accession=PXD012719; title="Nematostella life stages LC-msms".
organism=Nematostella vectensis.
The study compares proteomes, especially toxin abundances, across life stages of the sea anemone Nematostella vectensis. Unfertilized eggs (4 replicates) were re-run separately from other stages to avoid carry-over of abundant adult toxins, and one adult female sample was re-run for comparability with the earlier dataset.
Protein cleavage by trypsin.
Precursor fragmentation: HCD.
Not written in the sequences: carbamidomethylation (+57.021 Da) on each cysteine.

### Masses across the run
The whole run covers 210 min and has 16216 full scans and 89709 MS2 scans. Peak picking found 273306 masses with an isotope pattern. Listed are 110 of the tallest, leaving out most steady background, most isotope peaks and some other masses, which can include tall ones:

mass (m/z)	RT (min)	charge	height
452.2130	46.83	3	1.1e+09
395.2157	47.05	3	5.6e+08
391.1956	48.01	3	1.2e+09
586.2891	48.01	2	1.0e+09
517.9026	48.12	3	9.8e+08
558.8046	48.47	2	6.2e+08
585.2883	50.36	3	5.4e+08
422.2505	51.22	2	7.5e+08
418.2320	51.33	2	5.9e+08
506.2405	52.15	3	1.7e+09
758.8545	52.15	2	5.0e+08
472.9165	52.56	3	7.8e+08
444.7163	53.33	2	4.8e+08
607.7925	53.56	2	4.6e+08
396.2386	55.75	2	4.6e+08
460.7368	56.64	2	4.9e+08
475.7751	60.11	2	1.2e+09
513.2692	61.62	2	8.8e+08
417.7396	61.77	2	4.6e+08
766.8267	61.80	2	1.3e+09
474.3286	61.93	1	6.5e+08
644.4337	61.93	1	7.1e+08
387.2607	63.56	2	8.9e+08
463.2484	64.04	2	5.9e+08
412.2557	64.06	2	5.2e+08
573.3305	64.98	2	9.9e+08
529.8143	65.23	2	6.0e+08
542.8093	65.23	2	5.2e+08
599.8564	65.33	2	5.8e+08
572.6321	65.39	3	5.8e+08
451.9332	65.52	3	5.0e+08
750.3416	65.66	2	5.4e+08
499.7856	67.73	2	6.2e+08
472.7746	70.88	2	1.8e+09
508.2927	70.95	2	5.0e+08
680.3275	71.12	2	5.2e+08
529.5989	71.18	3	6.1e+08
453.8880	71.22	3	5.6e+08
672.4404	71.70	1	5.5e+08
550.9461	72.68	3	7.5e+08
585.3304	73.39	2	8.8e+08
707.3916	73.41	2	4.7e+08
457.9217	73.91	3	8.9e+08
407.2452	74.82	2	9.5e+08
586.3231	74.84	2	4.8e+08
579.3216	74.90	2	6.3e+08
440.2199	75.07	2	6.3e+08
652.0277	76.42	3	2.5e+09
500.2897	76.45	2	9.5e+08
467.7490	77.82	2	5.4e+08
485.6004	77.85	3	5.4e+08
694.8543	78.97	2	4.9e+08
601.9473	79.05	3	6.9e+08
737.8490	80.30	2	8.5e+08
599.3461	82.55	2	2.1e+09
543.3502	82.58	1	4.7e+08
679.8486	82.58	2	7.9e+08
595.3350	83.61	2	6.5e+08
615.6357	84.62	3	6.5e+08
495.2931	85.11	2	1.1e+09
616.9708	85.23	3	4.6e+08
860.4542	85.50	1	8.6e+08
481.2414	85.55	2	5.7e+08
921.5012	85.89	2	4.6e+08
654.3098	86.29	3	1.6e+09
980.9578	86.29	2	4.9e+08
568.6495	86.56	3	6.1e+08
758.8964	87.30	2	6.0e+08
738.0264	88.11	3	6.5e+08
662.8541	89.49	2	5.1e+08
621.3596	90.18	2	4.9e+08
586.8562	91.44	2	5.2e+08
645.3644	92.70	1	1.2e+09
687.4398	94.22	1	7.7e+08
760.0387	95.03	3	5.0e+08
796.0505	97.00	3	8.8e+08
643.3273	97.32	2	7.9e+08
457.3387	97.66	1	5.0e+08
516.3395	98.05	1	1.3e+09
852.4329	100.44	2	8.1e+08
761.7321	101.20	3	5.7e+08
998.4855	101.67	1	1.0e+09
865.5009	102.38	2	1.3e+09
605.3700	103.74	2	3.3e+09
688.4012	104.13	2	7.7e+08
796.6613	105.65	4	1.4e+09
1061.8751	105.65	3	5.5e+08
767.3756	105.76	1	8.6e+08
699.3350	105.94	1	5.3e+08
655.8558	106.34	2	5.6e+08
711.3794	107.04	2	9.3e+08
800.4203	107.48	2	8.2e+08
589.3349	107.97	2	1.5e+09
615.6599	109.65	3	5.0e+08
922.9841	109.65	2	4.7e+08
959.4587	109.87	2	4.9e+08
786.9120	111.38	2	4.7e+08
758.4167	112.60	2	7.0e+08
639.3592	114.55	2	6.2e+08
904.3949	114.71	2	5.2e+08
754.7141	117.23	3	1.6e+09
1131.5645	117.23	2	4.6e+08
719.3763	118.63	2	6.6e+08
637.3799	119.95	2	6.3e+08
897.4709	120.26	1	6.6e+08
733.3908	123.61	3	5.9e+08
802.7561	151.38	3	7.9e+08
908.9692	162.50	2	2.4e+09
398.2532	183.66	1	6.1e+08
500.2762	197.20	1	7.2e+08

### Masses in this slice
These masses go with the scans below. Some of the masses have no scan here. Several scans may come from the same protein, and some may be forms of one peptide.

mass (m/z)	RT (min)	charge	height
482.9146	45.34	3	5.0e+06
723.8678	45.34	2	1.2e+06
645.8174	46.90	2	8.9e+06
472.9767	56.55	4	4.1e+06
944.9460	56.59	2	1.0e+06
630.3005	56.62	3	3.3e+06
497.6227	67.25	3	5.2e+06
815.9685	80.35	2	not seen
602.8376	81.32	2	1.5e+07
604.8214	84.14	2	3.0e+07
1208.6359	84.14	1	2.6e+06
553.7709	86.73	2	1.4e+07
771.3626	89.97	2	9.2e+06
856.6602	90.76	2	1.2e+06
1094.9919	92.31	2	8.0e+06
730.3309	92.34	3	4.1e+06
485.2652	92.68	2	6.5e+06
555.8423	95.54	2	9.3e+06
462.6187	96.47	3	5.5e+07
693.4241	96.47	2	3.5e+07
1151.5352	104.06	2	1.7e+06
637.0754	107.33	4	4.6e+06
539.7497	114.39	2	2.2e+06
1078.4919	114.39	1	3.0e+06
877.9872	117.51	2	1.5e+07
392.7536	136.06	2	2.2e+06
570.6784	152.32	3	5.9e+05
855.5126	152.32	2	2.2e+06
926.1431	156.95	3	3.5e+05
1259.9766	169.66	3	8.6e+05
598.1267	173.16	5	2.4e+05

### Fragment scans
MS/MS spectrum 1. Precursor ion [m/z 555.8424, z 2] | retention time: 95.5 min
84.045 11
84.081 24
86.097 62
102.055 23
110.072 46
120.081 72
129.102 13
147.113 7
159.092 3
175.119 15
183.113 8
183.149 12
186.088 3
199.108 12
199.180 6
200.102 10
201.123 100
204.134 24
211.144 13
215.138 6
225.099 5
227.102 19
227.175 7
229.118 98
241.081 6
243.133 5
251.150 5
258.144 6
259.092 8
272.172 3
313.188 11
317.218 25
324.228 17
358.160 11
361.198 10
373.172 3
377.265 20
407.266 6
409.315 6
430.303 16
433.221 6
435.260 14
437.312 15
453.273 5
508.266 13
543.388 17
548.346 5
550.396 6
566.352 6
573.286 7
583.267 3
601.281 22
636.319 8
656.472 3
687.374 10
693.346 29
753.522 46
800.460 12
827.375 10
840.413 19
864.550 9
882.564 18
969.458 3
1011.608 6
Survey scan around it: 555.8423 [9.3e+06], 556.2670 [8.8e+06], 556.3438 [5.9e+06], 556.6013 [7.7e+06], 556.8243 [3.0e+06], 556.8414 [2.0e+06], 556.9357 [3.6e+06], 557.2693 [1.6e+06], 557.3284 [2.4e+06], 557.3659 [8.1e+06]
Ions assigned: 147.113 = y1 +K, 204.134 = y2 +G, 317.218 = y3 +L, 430.303 = y4 +L, 543.388 = y5 +L, 656.472 = y6 +I, 753.522 = y7 +P, 377.265 = y7^2+, 882.564 = y8 +E, 1011.608 = y9 +E, 229.118 = b2 +VE, 358.160 = b3 +E, 129.102 = y1-H2O, 864.550 = y8-H2O, 201.123 = a2, 183.149 = int. PI-CO, 199.108 = int. EP-CO, 199.180 = int. IL-CO, 211.144 = int. PI, 227.102 = int. EP, 227.175 = int. IL, 241.081 = int. EE-H2O, 259.092 = int. EE, 324.228 = int. PIL, 437.312 = int. PILL, 453.273 = int. EPIL, 550.396 = int. PILLL, 84.045 = imm E-H2O, 84.081 = imm K-NH3, 86.097 = imm L/I, 102.055 = imm E
Best hit: VEEPILLLGK [confident]
Likely co-fragmented peptide: KEDEVPEFGQFWR/3 at m/z 556.27, with 175.119 = y1, 258.144 = b2, 361.198 = y2, 373.172 = b3, 508.266 = y3, 601.281 = b5, 693.346 = y5, 827.375 = b7, 840.413 = y6, 969.458 = y7

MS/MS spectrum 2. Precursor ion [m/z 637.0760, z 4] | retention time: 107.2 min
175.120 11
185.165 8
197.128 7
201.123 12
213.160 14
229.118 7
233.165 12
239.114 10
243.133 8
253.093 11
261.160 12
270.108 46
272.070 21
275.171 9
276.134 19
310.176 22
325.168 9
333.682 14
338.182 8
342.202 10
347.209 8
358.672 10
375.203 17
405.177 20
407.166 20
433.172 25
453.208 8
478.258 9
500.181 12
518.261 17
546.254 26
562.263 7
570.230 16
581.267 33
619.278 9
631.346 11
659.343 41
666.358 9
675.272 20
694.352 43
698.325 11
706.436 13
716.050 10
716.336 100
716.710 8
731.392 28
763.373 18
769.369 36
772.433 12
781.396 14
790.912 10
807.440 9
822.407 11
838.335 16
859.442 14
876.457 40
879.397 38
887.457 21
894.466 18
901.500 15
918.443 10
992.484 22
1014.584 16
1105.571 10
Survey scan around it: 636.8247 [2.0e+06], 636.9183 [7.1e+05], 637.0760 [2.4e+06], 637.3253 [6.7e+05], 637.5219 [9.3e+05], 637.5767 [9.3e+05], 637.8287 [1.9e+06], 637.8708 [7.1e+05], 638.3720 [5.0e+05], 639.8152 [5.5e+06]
Ions assigned: 310.176 = y2 +YK, 562.263 = y4 +HD, 619.278 = y5 +G, 716.336 = y6 +P, 358.672 = y6^2+, 879.397 = y7 +Y, 992.484 = y8 +L, 1105.571 = y9 +L, 769.369 = y13^2+, 201.123 = b2 +SI, 338.182 = b3 +H, 453.208 = b4 +D, 581.267 = b5 +Q, 694.352 = b6 +I, 807.440 = b7 +L, 894.466 = b8 +S, 698.325 = y6-H2O, 876.457 = b8-H2O, 666.358 = a6, 270.108 = int. PGD, 407.166 = int. PGHD, 433.172 = int. PGDY, 546.254 = int. PGDYL, 570.230 = int. PGHDY, 659.343 = int. PGDYLL
Best hit: SIHDQILSLPGDYLLYPGHDYK at M+1 [confident]

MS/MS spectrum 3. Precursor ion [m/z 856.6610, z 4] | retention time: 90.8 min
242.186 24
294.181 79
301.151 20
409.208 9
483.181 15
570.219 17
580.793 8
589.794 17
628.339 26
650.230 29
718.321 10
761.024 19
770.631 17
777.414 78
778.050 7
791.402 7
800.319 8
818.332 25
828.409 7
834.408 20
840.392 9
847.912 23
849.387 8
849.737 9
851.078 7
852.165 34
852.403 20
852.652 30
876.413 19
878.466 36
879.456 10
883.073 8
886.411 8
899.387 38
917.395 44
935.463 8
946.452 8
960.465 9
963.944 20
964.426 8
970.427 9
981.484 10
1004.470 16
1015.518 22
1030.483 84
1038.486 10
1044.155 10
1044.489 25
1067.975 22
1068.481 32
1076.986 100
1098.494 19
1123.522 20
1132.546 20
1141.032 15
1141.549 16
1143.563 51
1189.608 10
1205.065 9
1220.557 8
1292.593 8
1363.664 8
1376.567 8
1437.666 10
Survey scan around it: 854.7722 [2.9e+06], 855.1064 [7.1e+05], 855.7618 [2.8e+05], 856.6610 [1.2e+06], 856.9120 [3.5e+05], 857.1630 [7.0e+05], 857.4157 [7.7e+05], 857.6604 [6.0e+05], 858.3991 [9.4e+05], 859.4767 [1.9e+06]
Ions assigned: none
Best hit: unidentified

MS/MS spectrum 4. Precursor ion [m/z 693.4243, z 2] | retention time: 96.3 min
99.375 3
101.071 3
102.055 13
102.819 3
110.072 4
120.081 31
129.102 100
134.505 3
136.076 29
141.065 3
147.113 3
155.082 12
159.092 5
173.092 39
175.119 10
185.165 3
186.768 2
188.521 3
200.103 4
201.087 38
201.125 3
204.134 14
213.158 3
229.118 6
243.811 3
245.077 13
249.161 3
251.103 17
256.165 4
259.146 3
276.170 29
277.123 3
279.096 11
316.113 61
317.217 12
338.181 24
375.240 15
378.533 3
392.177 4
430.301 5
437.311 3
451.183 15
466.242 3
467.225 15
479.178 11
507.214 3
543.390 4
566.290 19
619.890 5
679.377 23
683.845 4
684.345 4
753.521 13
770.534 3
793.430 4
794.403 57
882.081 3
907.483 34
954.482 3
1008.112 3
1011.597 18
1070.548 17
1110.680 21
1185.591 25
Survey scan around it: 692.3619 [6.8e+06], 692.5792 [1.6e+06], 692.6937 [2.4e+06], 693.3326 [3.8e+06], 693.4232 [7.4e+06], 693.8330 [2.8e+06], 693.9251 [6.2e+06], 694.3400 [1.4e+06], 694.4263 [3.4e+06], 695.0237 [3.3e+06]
Compared with scan 1, the neutral mass is about 275.16 Da heavier. The peaks in common include scan 1's y1, y2, y3, y4, y5, y7 and y9.
Ions assigned: 147.113 = y1 +K, 204.134 = y2 +G, 317.217 = y3 +L, 430.301 = y4 +L, 543.390 = y5 +L, 753.521 = y7 +PI, 1011.597 = y9 +EE, 1110.680 = y10 +V, 619.890 = y11^2+ +K, 276.170 = b2 +FK, 375.240 = b3 +V, 129.102 = y1-H2O, 259.146 = b2-NH3, 437.311 = int. PILL, 102.055 = imm E, 120.081 = imm F
Best hit: FKVEEPILLLGK [confident]

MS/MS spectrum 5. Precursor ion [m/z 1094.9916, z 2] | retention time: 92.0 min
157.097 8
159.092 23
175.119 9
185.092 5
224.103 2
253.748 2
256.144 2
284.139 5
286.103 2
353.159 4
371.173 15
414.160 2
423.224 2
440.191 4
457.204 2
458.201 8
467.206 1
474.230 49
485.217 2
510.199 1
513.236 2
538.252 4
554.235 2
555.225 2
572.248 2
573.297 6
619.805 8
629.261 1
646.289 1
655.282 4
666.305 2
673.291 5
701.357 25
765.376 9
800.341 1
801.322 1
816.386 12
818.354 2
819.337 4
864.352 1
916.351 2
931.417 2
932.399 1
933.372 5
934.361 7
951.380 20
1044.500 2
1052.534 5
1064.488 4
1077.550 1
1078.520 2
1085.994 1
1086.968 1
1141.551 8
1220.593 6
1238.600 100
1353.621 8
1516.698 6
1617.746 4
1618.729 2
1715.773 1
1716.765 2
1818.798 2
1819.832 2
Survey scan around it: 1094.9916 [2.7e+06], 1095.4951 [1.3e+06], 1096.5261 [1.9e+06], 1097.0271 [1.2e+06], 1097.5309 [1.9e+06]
Ions assigned: 175.119 = y1 +R, 474.230 = y4 +PSD, 573.297 = y5 +V, 701.357 = y7 +GA, 816.386 = y8 +D, 931.417 = y9 +D, 1044.500 = y10 +L, 1141.551 = y11 +P, 1238.600 = y12 +P, 619.805 = y12^2+, 1353.621 = y13 +D, 1516.698 = y14 +Y, 1617.746 = y15 +T, 1818.798 = y17 +SN, 185.092 = b2 +SP, 371.173 = b3 +W, 458.201 = b4 +S, 572.248 = b5 +N, 673.291 = b6 +T, 951.380 = b8 +YD, 1715.773 = b16, 457.204 = y4-NH3, 1220.593 = y12-H2O, 353.159 = b3-H2O, 440.191 = b4-H2O, 554.235 = b5-H2O, 555.225 = b5-NH3, 655.282 = b6-H2O, 818.354 = b7-H2O, 819.337 = b7-NH3, 933.372 = b8-H2O, 934.361 = b8-NH3, 157.097 = a2, 1085.994 = p-H2O^2+, 256.144 = int. PW-CO, 284.139 = int. PW, 423.224 = int. DPPL, 485.217 = int. PWSN, 538.252 = int. PPLDD, 159.092 = imm W, 1716.765 = b16 isotope
Best hit: SPWSNTYDPPLDDGAVPSDR [confident]

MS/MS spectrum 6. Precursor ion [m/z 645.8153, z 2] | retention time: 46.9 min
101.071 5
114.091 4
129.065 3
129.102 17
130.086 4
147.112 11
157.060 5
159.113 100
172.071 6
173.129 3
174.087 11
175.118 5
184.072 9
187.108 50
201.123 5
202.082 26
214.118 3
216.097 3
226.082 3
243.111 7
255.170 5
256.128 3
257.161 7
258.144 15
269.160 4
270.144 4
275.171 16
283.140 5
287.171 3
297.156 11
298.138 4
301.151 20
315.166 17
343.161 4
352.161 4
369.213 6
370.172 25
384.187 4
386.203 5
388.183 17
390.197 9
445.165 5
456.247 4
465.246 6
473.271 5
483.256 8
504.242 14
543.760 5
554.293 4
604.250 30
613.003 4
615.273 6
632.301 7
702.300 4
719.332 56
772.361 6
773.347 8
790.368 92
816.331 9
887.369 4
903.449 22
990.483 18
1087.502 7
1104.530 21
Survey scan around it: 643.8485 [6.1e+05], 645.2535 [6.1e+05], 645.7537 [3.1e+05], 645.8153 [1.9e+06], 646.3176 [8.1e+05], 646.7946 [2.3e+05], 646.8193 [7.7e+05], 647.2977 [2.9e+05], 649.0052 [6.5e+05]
Ions assigned: 147.112 = y1 +K, 275.171 = y2 +Q, 390.197 = y3 +D, 504.242 = y4 +N, 632.301 = y5 +Q, 719.332 = y6 +S, 790.368 = y7 +A, 903.449 = y8 +L, 990.483 = y9 +S, 1104.530 = y10 +N, 187.108 = b2 +SV, 301.151 = b3 +N, 388.183 = b4 +S, 129.102 = y1-H2O, 130.086 = y1-NH3, 257.161 = y2-H2O, 258.144 = y2-NH3, 615.273 = y5-NH3, 702.300 = y6-NH3, 772.361 = y7-H2O, 773.347 = y7-NH3, 1087.502 = y10-NH3, 543.760 = y10-H2O^2+, 283.140 = b3-H2O, 370.172 = b4-H2O, 483.256 = b5-H2O, 554.293 = b6-H2O, 159.113 = a2, 173.129 = int. SL-CO, 174.087 = int. NS-CO, 184.072 = int. NS-H2O, 201.123 = int. SL, 202.082 = int. NS, 214.118 = int. VN, 216.097 = int. SQ, 243.111 = int. QN, 297.156 = int. NSL-H2O, 315.166 = int. NSL, 386.203 = int. NSLA, 445.165 = int. SQND, 101.071 = imm Q
Best hit: SVNSLASQNDQK [confident]

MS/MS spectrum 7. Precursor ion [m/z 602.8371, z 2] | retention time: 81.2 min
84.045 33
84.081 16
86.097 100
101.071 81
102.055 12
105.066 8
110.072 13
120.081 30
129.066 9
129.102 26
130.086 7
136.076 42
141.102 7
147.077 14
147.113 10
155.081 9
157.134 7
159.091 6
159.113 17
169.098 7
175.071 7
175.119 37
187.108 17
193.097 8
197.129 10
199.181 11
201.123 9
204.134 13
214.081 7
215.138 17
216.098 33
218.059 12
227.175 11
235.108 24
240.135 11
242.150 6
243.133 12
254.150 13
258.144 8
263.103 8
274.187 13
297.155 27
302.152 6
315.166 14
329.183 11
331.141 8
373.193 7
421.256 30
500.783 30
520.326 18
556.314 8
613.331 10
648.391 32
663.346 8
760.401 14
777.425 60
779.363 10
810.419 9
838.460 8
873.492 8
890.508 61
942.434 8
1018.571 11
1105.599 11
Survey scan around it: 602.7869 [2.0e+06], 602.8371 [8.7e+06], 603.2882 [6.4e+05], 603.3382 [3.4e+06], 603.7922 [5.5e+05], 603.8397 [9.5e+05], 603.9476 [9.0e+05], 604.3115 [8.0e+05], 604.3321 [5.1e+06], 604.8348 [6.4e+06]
Ions assigned: 175.119 = y1 +R, 274.187 = y2 +V, 421.256 = y3 +F, 520.326 = y4 +V, 777.425 = y6 +EQ, 890.508 = y7 +L, 1018.571 = y8 +Q, 1105.599 = y9 +S, 187.108 = b2 +VS, 315.166 = b3 +Q, 760.401 = y6-NH3, 500.783 = y8-H2O^2+, 169.098 = b2-H2O, 297.155 = b3-H2O, 159.113 = a2, 215.138 = int. LE-CO, 216.098 = int. SQ, 242.150 = int. QL, 243.133 = int. LE, 329.183 = int. SQL, 84.045 = imm E-H2O, 86.097 = imm L/I, 101.071 = imm Q, 102.055 = imm E, 120.081 = imm F
Best hit: VSQLEQVFVR [confident]

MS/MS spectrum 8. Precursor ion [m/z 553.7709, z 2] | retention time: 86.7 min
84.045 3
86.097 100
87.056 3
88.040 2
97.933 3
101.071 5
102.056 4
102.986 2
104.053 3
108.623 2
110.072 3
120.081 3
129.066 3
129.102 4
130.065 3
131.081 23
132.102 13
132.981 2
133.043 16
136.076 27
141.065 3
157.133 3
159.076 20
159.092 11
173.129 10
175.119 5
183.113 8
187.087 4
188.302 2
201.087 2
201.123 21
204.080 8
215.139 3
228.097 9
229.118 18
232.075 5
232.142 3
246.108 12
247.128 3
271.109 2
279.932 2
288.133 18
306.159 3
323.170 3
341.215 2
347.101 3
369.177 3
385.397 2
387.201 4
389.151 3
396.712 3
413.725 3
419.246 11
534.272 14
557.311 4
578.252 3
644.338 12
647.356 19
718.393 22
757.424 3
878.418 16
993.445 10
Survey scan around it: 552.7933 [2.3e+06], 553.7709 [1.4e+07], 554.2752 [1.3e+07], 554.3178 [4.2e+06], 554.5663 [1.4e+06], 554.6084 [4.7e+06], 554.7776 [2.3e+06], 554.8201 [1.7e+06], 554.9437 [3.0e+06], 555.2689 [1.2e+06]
Ions assigned: 175.119 = y1 +R, 306.159 = y2 +M, 419.246 = y3 +L, 534.272 = y4 +D, 647.356 = y5 +L, 718.393 = y6 +A, 878.418 = y7 +C, 993.445 = y8 +D, 229.118 = b2 +LD, 389.151 = b3 +C, 201.123 = a2, 204.080 = int. CA-CO, 232.075 = int. CA, 347.101 = int. DCA, 86.097 = imm L/I, 88.040 = imm D, 104.053 = imm M, 133.043 = imm C(cam)
Best hit: LDCALDLMR [confident]

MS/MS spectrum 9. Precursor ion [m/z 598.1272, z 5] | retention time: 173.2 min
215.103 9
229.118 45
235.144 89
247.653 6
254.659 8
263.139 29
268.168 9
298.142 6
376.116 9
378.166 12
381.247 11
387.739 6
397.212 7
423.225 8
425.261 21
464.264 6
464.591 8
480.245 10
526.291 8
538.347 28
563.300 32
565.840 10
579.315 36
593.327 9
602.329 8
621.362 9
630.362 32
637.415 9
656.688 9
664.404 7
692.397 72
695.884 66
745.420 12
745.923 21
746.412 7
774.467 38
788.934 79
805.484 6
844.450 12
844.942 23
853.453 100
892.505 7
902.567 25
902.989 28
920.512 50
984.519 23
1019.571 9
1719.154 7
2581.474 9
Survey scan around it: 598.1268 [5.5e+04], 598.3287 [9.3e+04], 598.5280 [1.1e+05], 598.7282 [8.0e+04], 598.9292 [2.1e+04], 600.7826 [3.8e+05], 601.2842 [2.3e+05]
Ions assigned: 425.261 = y3 +HIR, 538.347 = y4 +I, 637.415 = y5 +V, 774.467 = y6 +H, 387.739 = y6^2+, 902.567 = y7 +K, 565.840 = y9^2+ +DI, 630.362 = y10^2+ +E, 695.884 = y11^2+ +M, 464.264 = y11^3+, 745.420 = y12^2+ +V, 788.934 = y13^2+ +S, 526.291 = y13^3+, 853.453 = y14^2+ +E, 902.989 = y15^2+ +V, 602.329 = y15^3+, 984.519 = y16^2+ +Y, 656.688 = y16^3+, 892.505 = y23^3+, 579.315 = b6, 692.397 = b7 +I, 805.484 = b8 +L, 920.512 = b9 +D, 1019.571 = b10 +V, 621.362 = y10-H2O^2+, 844.450 = y14-H2O^2+, 844.942 = y14-NH3^2+, 664.404 = a7, 215.103 = int. DV, 229.118 = int. LD, 235.144 = int. VY-CO, 263.139 = int. VY, 268.168 = int. PIG, 376.116 = int. MED, 378.166 = int. DVY, 381.247 = int. PIGI, 423.225 = int. PDPI, 480.245 = int. PDPIG, 593.327 = int. PDPIGI
Best hit: VPDPIGILDVYVESVMEDIKHVIHIR [confident]

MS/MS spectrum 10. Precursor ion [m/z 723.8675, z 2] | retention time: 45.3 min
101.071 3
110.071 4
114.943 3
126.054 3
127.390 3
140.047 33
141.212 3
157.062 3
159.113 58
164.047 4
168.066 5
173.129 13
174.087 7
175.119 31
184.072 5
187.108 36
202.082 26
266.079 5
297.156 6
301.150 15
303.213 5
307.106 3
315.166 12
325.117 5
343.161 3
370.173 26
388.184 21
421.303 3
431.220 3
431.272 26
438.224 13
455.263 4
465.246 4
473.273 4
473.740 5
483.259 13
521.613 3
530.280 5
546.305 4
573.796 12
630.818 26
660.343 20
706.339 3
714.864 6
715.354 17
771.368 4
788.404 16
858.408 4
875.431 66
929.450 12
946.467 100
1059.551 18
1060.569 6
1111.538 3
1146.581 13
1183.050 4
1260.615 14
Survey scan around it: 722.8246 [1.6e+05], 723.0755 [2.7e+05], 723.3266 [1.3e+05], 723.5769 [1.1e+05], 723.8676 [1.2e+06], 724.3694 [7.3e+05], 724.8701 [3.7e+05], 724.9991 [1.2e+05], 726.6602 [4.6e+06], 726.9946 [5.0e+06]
Against scan 6, this peptide measures about 156.10 Da heavier. Shared peaks include scan 6's b2, b3 and b4. Moved by the same mass: scan 6's y1 to 303.213 (y2 here), y2 to 431.272 (y3 here), y3 to 546.305 (y4 here), y4 to 660.343 (y5 here), y5 to 788.404 (y6 here).
Ions assigned: 175.119 = y1 +R, 303.213 = y2 +K, 431.272 = y3 +Q, 546.305 = y4 +D, 660.343 = y5 +N, 788.404 = y6 +Q, 875.431 = y7 +S, 438.224 = y7^2+, 946.467 = y8 +A, 473.740 = y8^2+, 1059.551 = y9 +L, 530.280 = y9^2+, 1146.581 = y10 +S, 573.796 = y10^2+, 1260.615 = y11 +N, 630.818 = y11^2+, 187.108 = b2 +SV, 301.150 = b3 +N, 388.184 = b4 +S, 771.368 = y6-NH3, 858.408 = y7-NH3, 929.450 = y8-NH3, 370.173 = b4-H2O, 483.259 = b5-H2O, 159.113 = a2, 714.864 = p-H2O^2+, 715.354 = p-NH3^2+, 174.087 = int. NS-CO, 184.072 = int. NS-H2O, 202.082 = int. NS, 297.156 = int. NSL-H2O, 315.166 = int. NSL, 101.071 = imm Q
Best hit: SVNSLASQNDQKR [confident]

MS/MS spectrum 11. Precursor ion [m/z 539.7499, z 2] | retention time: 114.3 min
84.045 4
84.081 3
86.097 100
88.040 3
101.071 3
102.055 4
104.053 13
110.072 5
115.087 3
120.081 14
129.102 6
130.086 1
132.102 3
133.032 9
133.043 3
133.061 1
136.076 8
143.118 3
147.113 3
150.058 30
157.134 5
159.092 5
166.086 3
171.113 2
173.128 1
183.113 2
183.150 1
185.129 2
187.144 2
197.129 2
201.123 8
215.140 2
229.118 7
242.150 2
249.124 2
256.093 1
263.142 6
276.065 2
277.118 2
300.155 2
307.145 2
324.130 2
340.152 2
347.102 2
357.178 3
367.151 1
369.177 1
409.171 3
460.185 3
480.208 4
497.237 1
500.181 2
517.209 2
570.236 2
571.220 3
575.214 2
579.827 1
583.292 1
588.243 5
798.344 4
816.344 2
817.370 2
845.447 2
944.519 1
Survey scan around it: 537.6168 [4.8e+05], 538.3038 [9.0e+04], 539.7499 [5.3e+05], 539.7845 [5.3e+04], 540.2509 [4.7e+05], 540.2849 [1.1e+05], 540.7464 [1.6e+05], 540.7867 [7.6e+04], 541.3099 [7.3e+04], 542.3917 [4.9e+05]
Ions assigned: 150.058 = y1 +M, 263.142 = y2 +L, 242.150 = b2 +QL, 357.178 = b3 +D, 517.209 = b4 +C, 588.243 = b5 +A, 340.152 = b3-NH3, 500.181 = b4-NH3, 570.236 = b5-H2O, 571.220 = b5-NH3, 798.344 = b7-H2O, 101.071 = a1, 157.134 = int. AL-CO, 185.129 = int. AL, 201.123 = int. LD-CO, 229.118 = int. LD, 276.065 = int. DC, 300.155 = int. ALD, 347.102 = int. DCA, 460.185 = int. LDCA, 84.045 = imm Q-NH3, 86.097 = imm L/I, 88.040 = imm D, 104.053 = imm M, 133.043 = imm C(cam)
Best hit: QLDCALDLM [confident]

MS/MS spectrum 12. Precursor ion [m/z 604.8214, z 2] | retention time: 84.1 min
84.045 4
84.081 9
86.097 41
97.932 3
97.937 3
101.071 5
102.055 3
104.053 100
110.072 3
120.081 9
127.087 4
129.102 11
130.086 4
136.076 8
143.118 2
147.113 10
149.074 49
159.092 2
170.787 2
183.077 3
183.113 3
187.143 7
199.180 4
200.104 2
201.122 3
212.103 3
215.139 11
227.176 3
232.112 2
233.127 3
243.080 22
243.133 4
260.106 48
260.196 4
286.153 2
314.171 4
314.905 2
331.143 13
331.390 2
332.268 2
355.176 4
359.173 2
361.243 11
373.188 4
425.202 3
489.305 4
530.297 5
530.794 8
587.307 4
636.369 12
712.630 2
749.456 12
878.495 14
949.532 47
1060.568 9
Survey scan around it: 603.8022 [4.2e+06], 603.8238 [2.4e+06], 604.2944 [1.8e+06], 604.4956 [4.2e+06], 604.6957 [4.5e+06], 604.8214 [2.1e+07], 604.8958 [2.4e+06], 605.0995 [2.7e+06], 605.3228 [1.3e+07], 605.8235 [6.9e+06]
Ions assigned: 147.113 = y1 +K, 260.196 = y2 +L, 361.243 = y3 +T, 489.305 = y4 +Q, 636.369 = y5 +F, 749.456 = y6 +L, 878.495 = y7 +E, 949.532 = y8 +A, 260.106 = b2 +MQ, 331.143 = b3 +A, 129.102 = y1-H2O, 130.086 = y1-NH3, 1060.568 = y9-NH3, 530.297 = y9-H2O^2+, 243.080 = b2-NH3, 232.112 = a2, 187.143 = int. TL-CO, 200.104 = int. QA, 215.139 = int. TL, 243.133 = int. EL, 314.171 = int. AEL, 84.045 = imm E-H2O, 84.081 = imm K-NH3, 86.097 = imm L/I, 101.071 = imm Q, 102.055 = imm E, 104.053 = imm M, 120.081 = imm F
Best hit: MQAELFQTLK [confident]

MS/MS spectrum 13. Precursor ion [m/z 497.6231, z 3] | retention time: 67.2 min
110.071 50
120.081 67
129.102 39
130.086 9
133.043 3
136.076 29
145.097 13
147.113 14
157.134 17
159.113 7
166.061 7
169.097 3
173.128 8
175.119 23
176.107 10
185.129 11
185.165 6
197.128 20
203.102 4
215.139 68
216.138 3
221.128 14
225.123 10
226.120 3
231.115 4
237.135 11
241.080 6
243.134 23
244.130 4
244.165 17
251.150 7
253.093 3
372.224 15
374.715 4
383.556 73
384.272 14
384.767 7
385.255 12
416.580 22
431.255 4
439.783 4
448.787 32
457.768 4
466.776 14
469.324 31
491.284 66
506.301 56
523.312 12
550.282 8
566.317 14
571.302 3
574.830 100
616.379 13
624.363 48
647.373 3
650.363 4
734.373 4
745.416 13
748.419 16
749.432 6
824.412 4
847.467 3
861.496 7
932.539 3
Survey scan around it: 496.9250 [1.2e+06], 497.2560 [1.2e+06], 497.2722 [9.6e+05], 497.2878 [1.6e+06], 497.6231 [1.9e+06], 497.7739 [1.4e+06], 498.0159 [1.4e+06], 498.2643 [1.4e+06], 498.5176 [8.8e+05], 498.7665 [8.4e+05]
Ions assigned: 175.119 = y1 +R, 385.255 = y3 +PI, 448.787 = y7^2+, 506.301 = y8^2+ +D, 574.830 = y9^2+ +H, 383.556 = y9^3+, 624.363 = y10^2+ +V, 416.580 = y10^3+, 243.134 = b2 +EL, 439.783 = y7-H2O^2+, 566.317 = y9-NH3^2+, 225.123 = b2-H2O, 215.139 = a2, 491.284 = p-H2O^3+, 237.135 = int. VH, 253.093 = int. HD, 110.071 = imm H
Best hit: ELVHDELLRPIR at M+1 [confident]

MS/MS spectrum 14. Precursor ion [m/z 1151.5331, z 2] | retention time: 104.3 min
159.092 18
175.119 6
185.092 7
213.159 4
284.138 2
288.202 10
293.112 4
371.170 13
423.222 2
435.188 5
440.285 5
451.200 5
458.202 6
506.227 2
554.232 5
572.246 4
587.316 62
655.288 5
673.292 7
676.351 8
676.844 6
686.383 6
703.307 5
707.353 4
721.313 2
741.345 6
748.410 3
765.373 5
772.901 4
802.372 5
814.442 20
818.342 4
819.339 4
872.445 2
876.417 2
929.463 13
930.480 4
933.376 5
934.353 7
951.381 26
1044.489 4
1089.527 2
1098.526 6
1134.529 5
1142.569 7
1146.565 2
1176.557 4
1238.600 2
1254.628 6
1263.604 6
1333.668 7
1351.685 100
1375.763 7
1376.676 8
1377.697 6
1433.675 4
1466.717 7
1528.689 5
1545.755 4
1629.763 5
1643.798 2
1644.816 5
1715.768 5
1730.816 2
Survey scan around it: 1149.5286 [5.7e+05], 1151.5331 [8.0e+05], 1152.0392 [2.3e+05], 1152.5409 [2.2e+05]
Compared with scan 5, this peptide measures about 113.08 Da heavier. The peaks in common include that scan's b2, b3, b4, b5, b6, b8 and b16. Shifted by that mass: that scan's y1 to 288.202 (y2 here), y4 to 587.316 (y5 here), y5 to 686.383 (y6 here), y7 to 814.442 (y8 here), y8 to 929.463 (y9 here).
Ions assigned: 288.202 = y2 +RL, 587.316 = y5 +PSD, 686.383 = y6 +V, 814.442 = y8 +GA, 929.463 = y9 +D, 1044.489 = y10 +D, 1254.628 = y12 +PL, 1351.685 = y13 +P, 676.351 = y13^2+, 1466.717 = y14 +D, 1629.763 = y15 +Y, 1730.816 = y16 +T, 185.092 = b2 +SP, 371.170 = b3 +W, 458.202 = b4 +S, 572.246 = b5 +N, 673.292 = b6 +T, 951.381 = b8 +YD, 1715.768 = b16, 1333.668 = y13-H2O, 554.232 = b5-H2O, 655.288 = b6-H2O, 818.342 = b7-H2O, 819.339 = b7-NH3, 933.376 = b8-H2O, 934.353 = b8-NH3, 284.138 = int. PW, 423.222 = int. DPPL, 159.092 = imm W
Best hit: SPWSNTYDPPLDDGAVPSDRL [confident]

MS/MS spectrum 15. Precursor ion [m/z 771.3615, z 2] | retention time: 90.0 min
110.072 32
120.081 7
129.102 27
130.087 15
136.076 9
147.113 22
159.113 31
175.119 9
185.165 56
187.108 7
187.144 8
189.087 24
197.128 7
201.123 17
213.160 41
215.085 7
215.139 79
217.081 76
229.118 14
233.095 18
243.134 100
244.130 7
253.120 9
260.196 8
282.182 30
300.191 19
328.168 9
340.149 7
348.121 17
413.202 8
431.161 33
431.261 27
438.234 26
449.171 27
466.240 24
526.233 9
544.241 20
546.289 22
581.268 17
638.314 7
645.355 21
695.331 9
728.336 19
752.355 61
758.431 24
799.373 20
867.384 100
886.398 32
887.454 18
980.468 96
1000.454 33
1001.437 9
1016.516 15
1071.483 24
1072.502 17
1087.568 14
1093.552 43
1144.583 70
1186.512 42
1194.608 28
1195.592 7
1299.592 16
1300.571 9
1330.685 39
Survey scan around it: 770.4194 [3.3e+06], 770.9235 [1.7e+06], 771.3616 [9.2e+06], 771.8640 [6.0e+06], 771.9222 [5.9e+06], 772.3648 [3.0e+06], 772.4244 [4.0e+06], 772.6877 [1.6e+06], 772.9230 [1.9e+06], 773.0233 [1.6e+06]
Ions assigned: 175.119 = y1 +R, 466.240 = y3 +QY, 581.268 = y4 +D, 728.336 = y5 +F, 799.373 = y6 +A, 886.398 = y7 +S, 1000.454 = y8 +N, 1071.483 = y9 +A, 1186.512 = y10 +D, 1299.592 = y11 +I, 243.134 = b2 +LE, 638.314 = b6-H2O, 215.139 = a2, 120.081 = imm F, 136.076 = imm Y
Best hit: LEIDANSAFDQYR [probable]

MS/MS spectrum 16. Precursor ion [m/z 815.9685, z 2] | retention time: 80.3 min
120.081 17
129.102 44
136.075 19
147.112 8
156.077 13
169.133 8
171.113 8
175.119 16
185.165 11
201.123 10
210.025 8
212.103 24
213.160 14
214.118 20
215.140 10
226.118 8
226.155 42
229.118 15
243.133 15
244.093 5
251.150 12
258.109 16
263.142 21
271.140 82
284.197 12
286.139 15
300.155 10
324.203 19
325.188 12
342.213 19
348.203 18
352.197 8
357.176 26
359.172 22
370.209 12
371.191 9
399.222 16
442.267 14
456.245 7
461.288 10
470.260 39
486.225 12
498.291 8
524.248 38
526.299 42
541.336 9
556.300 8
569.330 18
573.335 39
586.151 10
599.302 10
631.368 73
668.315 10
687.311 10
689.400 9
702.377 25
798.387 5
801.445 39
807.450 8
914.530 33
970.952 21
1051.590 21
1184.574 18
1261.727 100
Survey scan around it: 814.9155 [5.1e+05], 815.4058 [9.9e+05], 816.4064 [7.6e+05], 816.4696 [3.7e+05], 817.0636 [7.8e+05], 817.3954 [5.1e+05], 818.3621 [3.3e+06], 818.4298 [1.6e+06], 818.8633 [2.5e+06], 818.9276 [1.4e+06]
Ions assigned: 175.119 = y1 +R, 573.335 = y5, 702.377 = y6 +E, 801.445 = y7 +V, 914.530 = y8 +L, 1051.590 = y9 +H, 526.299 = y9^2+, 1261.727 = y11 +PL, 631.368 = y11^2+, 214.118 = b2 +VN, 271.140 = b3 +G, 370.209 = b4 +V, 352.197 = b4-H2O, 342.213 = a4, 807.450 = p-NH3^2+, 185.165 = int. LV-CO, 201.123 = int. VE-CO, 213.160 = int. LV, 215.140 = int. TL, 229.118 = int. VE, 251.150 = int. LH, 286.139 = int. PST, 348.203 = int. PLH, 399.222 = int. PSTL, 461.288 = int. PLHL, 689.400 = int. PLHLVE
Best hit: VNGVPLHLVEPSTLR [confident]

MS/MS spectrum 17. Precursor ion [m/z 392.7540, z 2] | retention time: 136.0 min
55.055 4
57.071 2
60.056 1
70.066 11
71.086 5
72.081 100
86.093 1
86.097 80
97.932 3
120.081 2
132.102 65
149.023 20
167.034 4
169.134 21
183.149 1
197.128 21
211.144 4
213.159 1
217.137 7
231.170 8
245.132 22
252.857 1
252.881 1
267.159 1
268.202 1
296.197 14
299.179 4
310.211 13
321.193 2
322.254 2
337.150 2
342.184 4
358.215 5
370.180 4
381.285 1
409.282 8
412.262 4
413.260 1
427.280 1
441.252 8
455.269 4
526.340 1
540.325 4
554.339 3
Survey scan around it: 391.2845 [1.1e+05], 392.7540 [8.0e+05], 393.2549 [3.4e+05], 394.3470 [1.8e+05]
Ions assigned: none
Best hit: unknown

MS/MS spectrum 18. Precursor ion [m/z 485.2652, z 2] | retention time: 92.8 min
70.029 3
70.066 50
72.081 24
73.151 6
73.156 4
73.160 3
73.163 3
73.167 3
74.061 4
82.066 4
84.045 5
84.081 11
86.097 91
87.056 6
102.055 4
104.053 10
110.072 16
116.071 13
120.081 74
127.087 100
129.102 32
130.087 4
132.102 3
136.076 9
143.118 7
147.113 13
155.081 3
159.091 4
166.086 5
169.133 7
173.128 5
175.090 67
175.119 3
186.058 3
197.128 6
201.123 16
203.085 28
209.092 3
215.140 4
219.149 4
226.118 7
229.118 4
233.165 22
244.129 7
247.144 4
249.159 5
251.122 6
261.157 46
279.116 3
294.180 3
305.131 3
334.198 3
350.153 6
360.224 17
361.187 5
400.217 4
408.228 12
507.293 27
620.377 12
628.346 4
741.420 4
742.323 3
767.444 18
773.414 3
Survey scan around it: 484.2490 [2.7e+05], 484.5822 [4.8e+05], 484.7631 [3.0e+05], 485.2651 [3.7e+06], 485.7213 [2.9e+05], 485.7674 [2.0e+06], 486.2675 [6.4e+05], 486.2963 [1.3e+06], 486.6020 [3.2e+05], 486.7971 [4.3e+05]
Ions assigned: 147.113 = y1 +K, 261.157 = y2 +N, 360.224 = y3 +V, 507.293 = y4 +F, 620.377 = y5 +L, 767.444 = y6 +F, 203.085 = b2 +AM, 350.153 = b3 +F, 129.102 = y1-H2O, 130.087 = y1-NH3, 244.129 = y2-NH3, 175.090 = a2, 219.149 = int. FV-CO, 247.144 = int. FV, 251.122 = int. MF-CO, 279.116 = int. MF, 361.187 = int. FVN, 408.228 = int. FLF, 72.081 = imm V, 84.081 = imm K-NH3, 86.097 = imm L/I, 87.056 = imm N, 104.053 = imm M, 120.081 = imm F
Best hit: AMFLFVNK [confident]

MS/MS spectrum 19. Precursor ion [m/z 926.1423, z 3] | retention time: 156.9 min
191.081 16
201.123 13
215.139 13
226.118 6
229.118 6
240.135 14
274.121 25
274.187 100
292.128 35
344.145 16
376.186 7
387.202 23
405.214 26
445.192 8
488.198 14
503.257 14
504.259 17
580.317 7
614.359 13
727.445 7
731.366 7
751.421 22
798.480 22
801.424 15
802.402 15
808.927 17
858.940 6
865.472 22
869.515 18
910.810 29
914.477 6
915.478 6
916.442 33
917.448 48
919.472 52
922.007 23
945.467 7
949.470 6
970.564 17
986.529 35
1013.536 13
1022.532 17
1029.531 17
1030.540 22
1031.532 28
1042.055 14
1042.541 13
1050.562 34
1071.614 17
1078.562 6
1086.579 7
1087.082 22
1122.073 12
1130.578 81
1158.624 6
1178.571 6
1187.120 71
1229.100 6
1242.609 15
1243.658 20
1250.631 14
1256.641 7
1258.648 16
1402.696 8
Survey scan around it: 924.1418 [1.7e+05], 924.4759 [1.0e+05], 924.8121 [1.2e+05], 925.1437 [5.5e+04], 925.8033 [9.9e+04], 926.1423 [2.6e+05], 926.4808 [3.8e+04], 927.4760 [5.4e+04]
Ions assigned: none
Best hit: unidentified

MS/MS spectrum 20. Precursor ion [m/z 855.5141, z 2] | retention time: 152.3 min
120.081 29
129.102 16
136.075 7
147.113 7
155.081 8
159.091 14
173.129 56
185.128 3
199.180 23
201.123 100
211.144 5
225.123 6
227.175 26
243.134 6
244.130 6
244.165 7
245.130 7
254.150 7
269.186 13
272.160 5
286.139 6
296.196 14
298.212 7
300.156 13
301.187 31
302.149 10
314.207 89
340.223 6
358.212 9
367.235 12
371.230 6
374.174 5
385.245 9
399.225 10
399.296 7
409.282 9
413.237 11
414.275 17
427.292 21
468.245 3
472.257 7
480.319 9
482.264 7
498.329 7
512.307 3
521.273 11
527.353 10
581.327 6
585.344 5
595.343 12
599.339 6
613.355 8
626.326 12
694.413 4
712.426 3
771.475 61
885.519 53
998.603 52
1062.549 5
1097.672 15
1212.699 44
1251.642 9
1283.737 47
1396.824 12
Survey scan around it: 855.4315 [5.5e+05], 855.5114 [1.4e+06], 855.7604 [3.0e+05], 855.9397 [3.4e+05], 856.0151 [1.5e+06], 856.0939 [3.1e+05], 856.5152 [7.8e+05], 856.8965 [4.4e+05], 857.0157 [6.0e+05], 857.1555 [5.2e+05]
Ions assigned: 147.113 = y1 +K, 244.165 = y2 +P, 301.187 = y3 +G, 414.275 = y4 +L, 527.353 = y5 +L, 771.475 = y7 +PF, 885.519 = y8 +N, 998.603 = y9 +L, 1097.672 = y10 +V, 1212.699 = y11 +D, 1283.737 = y12 +A, 1396.824 = y13 +L, 201.123 = b2 +SI, 314.207 = b3 +L, 427.292 = b4 +L, 498.329 = b5 +A, 613.355 = b6 +D, 712.426 = b7 +V, 129.102 = y1-H2O, 296.196 = b3-H2O, 409.282 = b4-H2O, 480.319 = b5-H2O, 595.343 = b6-H2O, 694.413 = b7-H2O, 173.129 = a2, 399.296 = a4, 155.081 = int. GP, 185.128 = int. LA, 199.180 = int. IL-CO, 227.175 = int. IL, 245.130 = int. PF, 286.139 = int. ADV, 298.212 = int. LLA, 300.156 = int. LAD, 358.212 = int. PFL, 399.225 = int. LADV, 413.237 = int. LLAD, 472.257 = int. LNPF, 120.081 = imm F
Best hit: SILLADVLNPFLLGPK [confident]

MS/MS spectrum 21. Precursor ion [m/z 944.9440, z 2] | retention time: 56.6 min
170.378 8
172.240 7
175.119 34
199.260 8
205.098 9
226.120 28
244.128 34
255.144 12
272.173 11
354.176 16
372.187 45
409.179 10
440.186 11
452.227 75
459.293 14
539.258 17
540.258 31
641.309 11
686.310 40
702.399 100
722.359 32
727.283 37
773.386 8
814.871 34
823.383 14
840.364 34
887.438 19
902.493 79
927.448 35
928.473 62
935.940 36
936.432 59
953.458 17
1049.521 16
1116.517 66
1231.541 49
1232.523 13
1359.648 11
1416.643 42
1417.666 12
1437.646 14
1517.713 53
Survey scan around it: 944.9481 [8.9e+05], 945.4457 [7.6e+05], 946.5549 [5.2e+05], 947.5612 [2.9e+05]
Ions assigned: 175.119 = y1 +R, 452.227 = y3 +YN, 727.283 = y5 +CD, 840.364 = y6 +L, 953.458 = y7 +L, 1116.517 = y8 +Y, 1231.541 = y9 +D, 1359.648 = y10 +K, 1416.643 = y11 +G, 1517.713 = y12 +T, 823.383 = y13^2+ +Q, 887.438 = y14^2+ +K, 244.128 = b2 +DK, 372.187 = b3 +Q, 773.386 = b7, 936.432 = b8 +Y, 1049.521 = b9 +L, 1437.646 = b12 +LCD, 814.871 = y13-NH3^2+, 226.120 = b2-H2O, 354.176 = b3-H2O, 935.940 = p-H2O^2+
Best hit: DKQTGKDYLLCDYNR [confident]

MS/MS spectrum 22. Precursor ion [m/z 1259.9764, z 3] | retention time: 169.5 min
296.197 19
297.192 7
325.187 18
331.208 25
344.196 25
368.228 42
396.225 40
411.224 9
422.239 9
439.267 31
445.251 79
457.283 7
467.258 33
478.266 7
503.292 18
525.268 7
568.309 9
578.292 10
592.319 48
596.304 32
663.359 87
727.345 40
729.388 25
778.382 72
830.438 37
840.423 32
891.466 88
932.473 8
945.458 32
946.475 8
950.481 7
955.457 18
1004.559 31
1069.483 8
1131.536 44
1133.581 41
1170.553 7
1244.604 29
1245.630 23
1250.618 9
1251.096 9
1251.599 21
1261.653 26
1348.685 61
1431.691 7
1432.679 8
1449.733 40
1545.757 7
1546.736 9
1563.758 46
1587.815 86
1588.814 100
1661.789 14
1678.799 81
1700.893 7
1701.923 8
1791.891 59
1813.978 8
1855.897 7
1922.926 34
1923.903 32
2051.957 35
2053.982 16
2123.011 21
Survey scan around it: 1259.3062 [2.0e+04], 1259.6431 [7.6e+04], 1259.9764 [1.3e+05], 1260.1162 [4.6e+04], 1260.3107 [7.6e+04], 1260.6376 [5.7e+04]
Ions assigned: 503.292 = y4, 729.388 = y6 +PE, 830.438 = y7 +T, 945.458 = y8 +D, 1131.536 = y9 +W, 1244.604 = y10 +L, 1587.815 = y13 +PFV, 1700.893 = y14 +L, 1813.978 = y15 +L, 950.481 = b9, 296.197 = b3-H2O, 932.473 = b9-H2O, 344.196 = int. PFV, 457.283 = int. LPFV, 1588.814 = y13 isotope
Best hit: VTIISDSFSPDNTTDGAAGILLPFVLWDTPESLQR at M+2 [probable]

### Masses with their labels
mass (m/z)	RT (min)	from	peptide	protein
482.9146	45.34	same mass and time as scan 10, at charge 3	SVNSLASQNDQKR	capZ beta
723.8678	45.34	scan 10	SVNSLASQNDQKR	capZ beta
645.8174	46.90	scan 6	SVNSLASQNDQK	capZ beta
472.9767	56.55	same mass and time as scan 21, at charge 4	DKQTGKDYLLCDYNR	capZ beta
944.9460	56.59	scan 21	DKQTGKDYLLCDYNR	capZ beta
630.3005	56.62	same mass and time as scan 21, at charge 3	DKQTGKDYLLCDYNR	capZ beta
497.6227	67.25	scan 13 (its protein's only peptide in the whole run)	ELVHDELLRPIR at M+1	FAD dependent oxidoreductase domain-containing protein (A7S323) (rests on one peptide)
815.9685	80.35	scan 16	VNGVPLHLVEPSTLR	Small ribosomal subunit protein uS9 (A7SGN4)
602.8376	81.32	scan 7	VSQLEQVFVR	Small nuclear ribonucleoprotein Sm D3 (A7RM92)
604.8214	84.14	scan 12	MQAELFQTLK	capZ beta
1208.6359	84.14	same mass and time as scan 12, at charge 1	MQAELFQTLK	capZ beta
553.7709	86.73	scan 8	LDCALDLMR	capZ beta
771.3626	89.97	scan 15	LEIDANSAFDQYR	capZ beta
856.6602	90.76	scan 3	unlabelled	-
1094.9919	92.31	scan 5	SPWSNTYDPPLDDGAVPSDR	capZ beta
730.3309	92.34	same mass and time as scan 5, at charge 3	SPWSNTYDPPLDDGAVPSDR	capZ beta
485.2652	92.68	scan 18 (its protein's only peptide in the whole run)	AMFLFVNK	Gamma-aminobutyric acid receptor-associated protein-like 2 (A7RRA1) (rests on one peptide)
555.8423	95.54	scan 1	VEEPILLLGK	Small ribosomal subunit protein uS9 (A7SGN4)
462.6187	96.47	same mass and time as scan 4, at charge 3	FKVEEPILLLGK	Small ribosomal subunit protein uS9 (A7SGN4)
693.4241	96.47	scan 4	FKVEEPILLLGK	Small ribosomal subunit protein uS9 (A7SGN4)
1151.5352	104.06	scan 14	SPWSNTYDPPLDDGAVPSDRL	capZ beta
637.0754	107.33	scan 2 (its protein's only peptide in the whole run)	SIHDQILSLPGDYLLYPGHDYK at M+1	Persulfide dioxygenase ETHE1, mitochondrial (A7T2J2) (rests on one peptide)
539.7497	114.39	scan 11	QLDCALDLM	capZ beta
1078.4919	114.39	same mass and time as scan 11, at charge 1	QLDCALDLM	capZ beta
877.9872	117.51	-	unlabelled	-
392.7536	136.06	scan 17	unlabelled	-
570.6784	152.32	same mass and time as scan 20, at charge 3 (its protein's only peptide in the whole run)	SILLADVLNPFLLGPK	ILEI/PANDER domain-containing protein (A7RKN2) (rests on one peptide)
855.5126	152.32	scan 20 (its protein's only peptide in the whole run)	SILLADVLNPFLLGPK	ILEI/PANDER domain-containing protein (A7RKN2) (rests on one peptide)
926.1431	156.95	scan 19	unlabelled	-
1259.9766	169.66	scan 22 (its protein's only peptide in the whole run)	VTIISDSFSPDNTTDGAAGILLPFVLWDTPESLQR at M+2	FAD dependent oxidoreductase domain-containing protein (A7S323) (rests on one peptide)
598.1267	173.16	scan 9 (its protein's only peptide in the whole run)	VPDPIGILDVYVESVMEDIKHVIHIR	C2H2-type domain-containing protein (A7S9P2) (rests on one peptide)

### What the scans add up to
- Scans 1, 4 and 16: 3 peptides of Small ribosomal subunit protein uS9 (NEMVEDRAFT_v1g245162, A7SGN4). These scans cover residues 29-55 of its 141 residues.
- Scans 5, 6, 8, 10, 11, 12, 14, 15 and 21: 9 peptides of F-actin-capping protein subunit beta (capZ beta, I2G9C9). These scans cover residues 5-14, 52-66, 73-93, 96-108 and 245-267 of its 271 residues.
- Scans 13 and 22: 2 peptides of FAD dependent oxidoreductase domain-containing protein (NEMVEDRAFT_v1g165808, A7S323). These scans cover residues 33-67 and 190-201 of its 361 residues.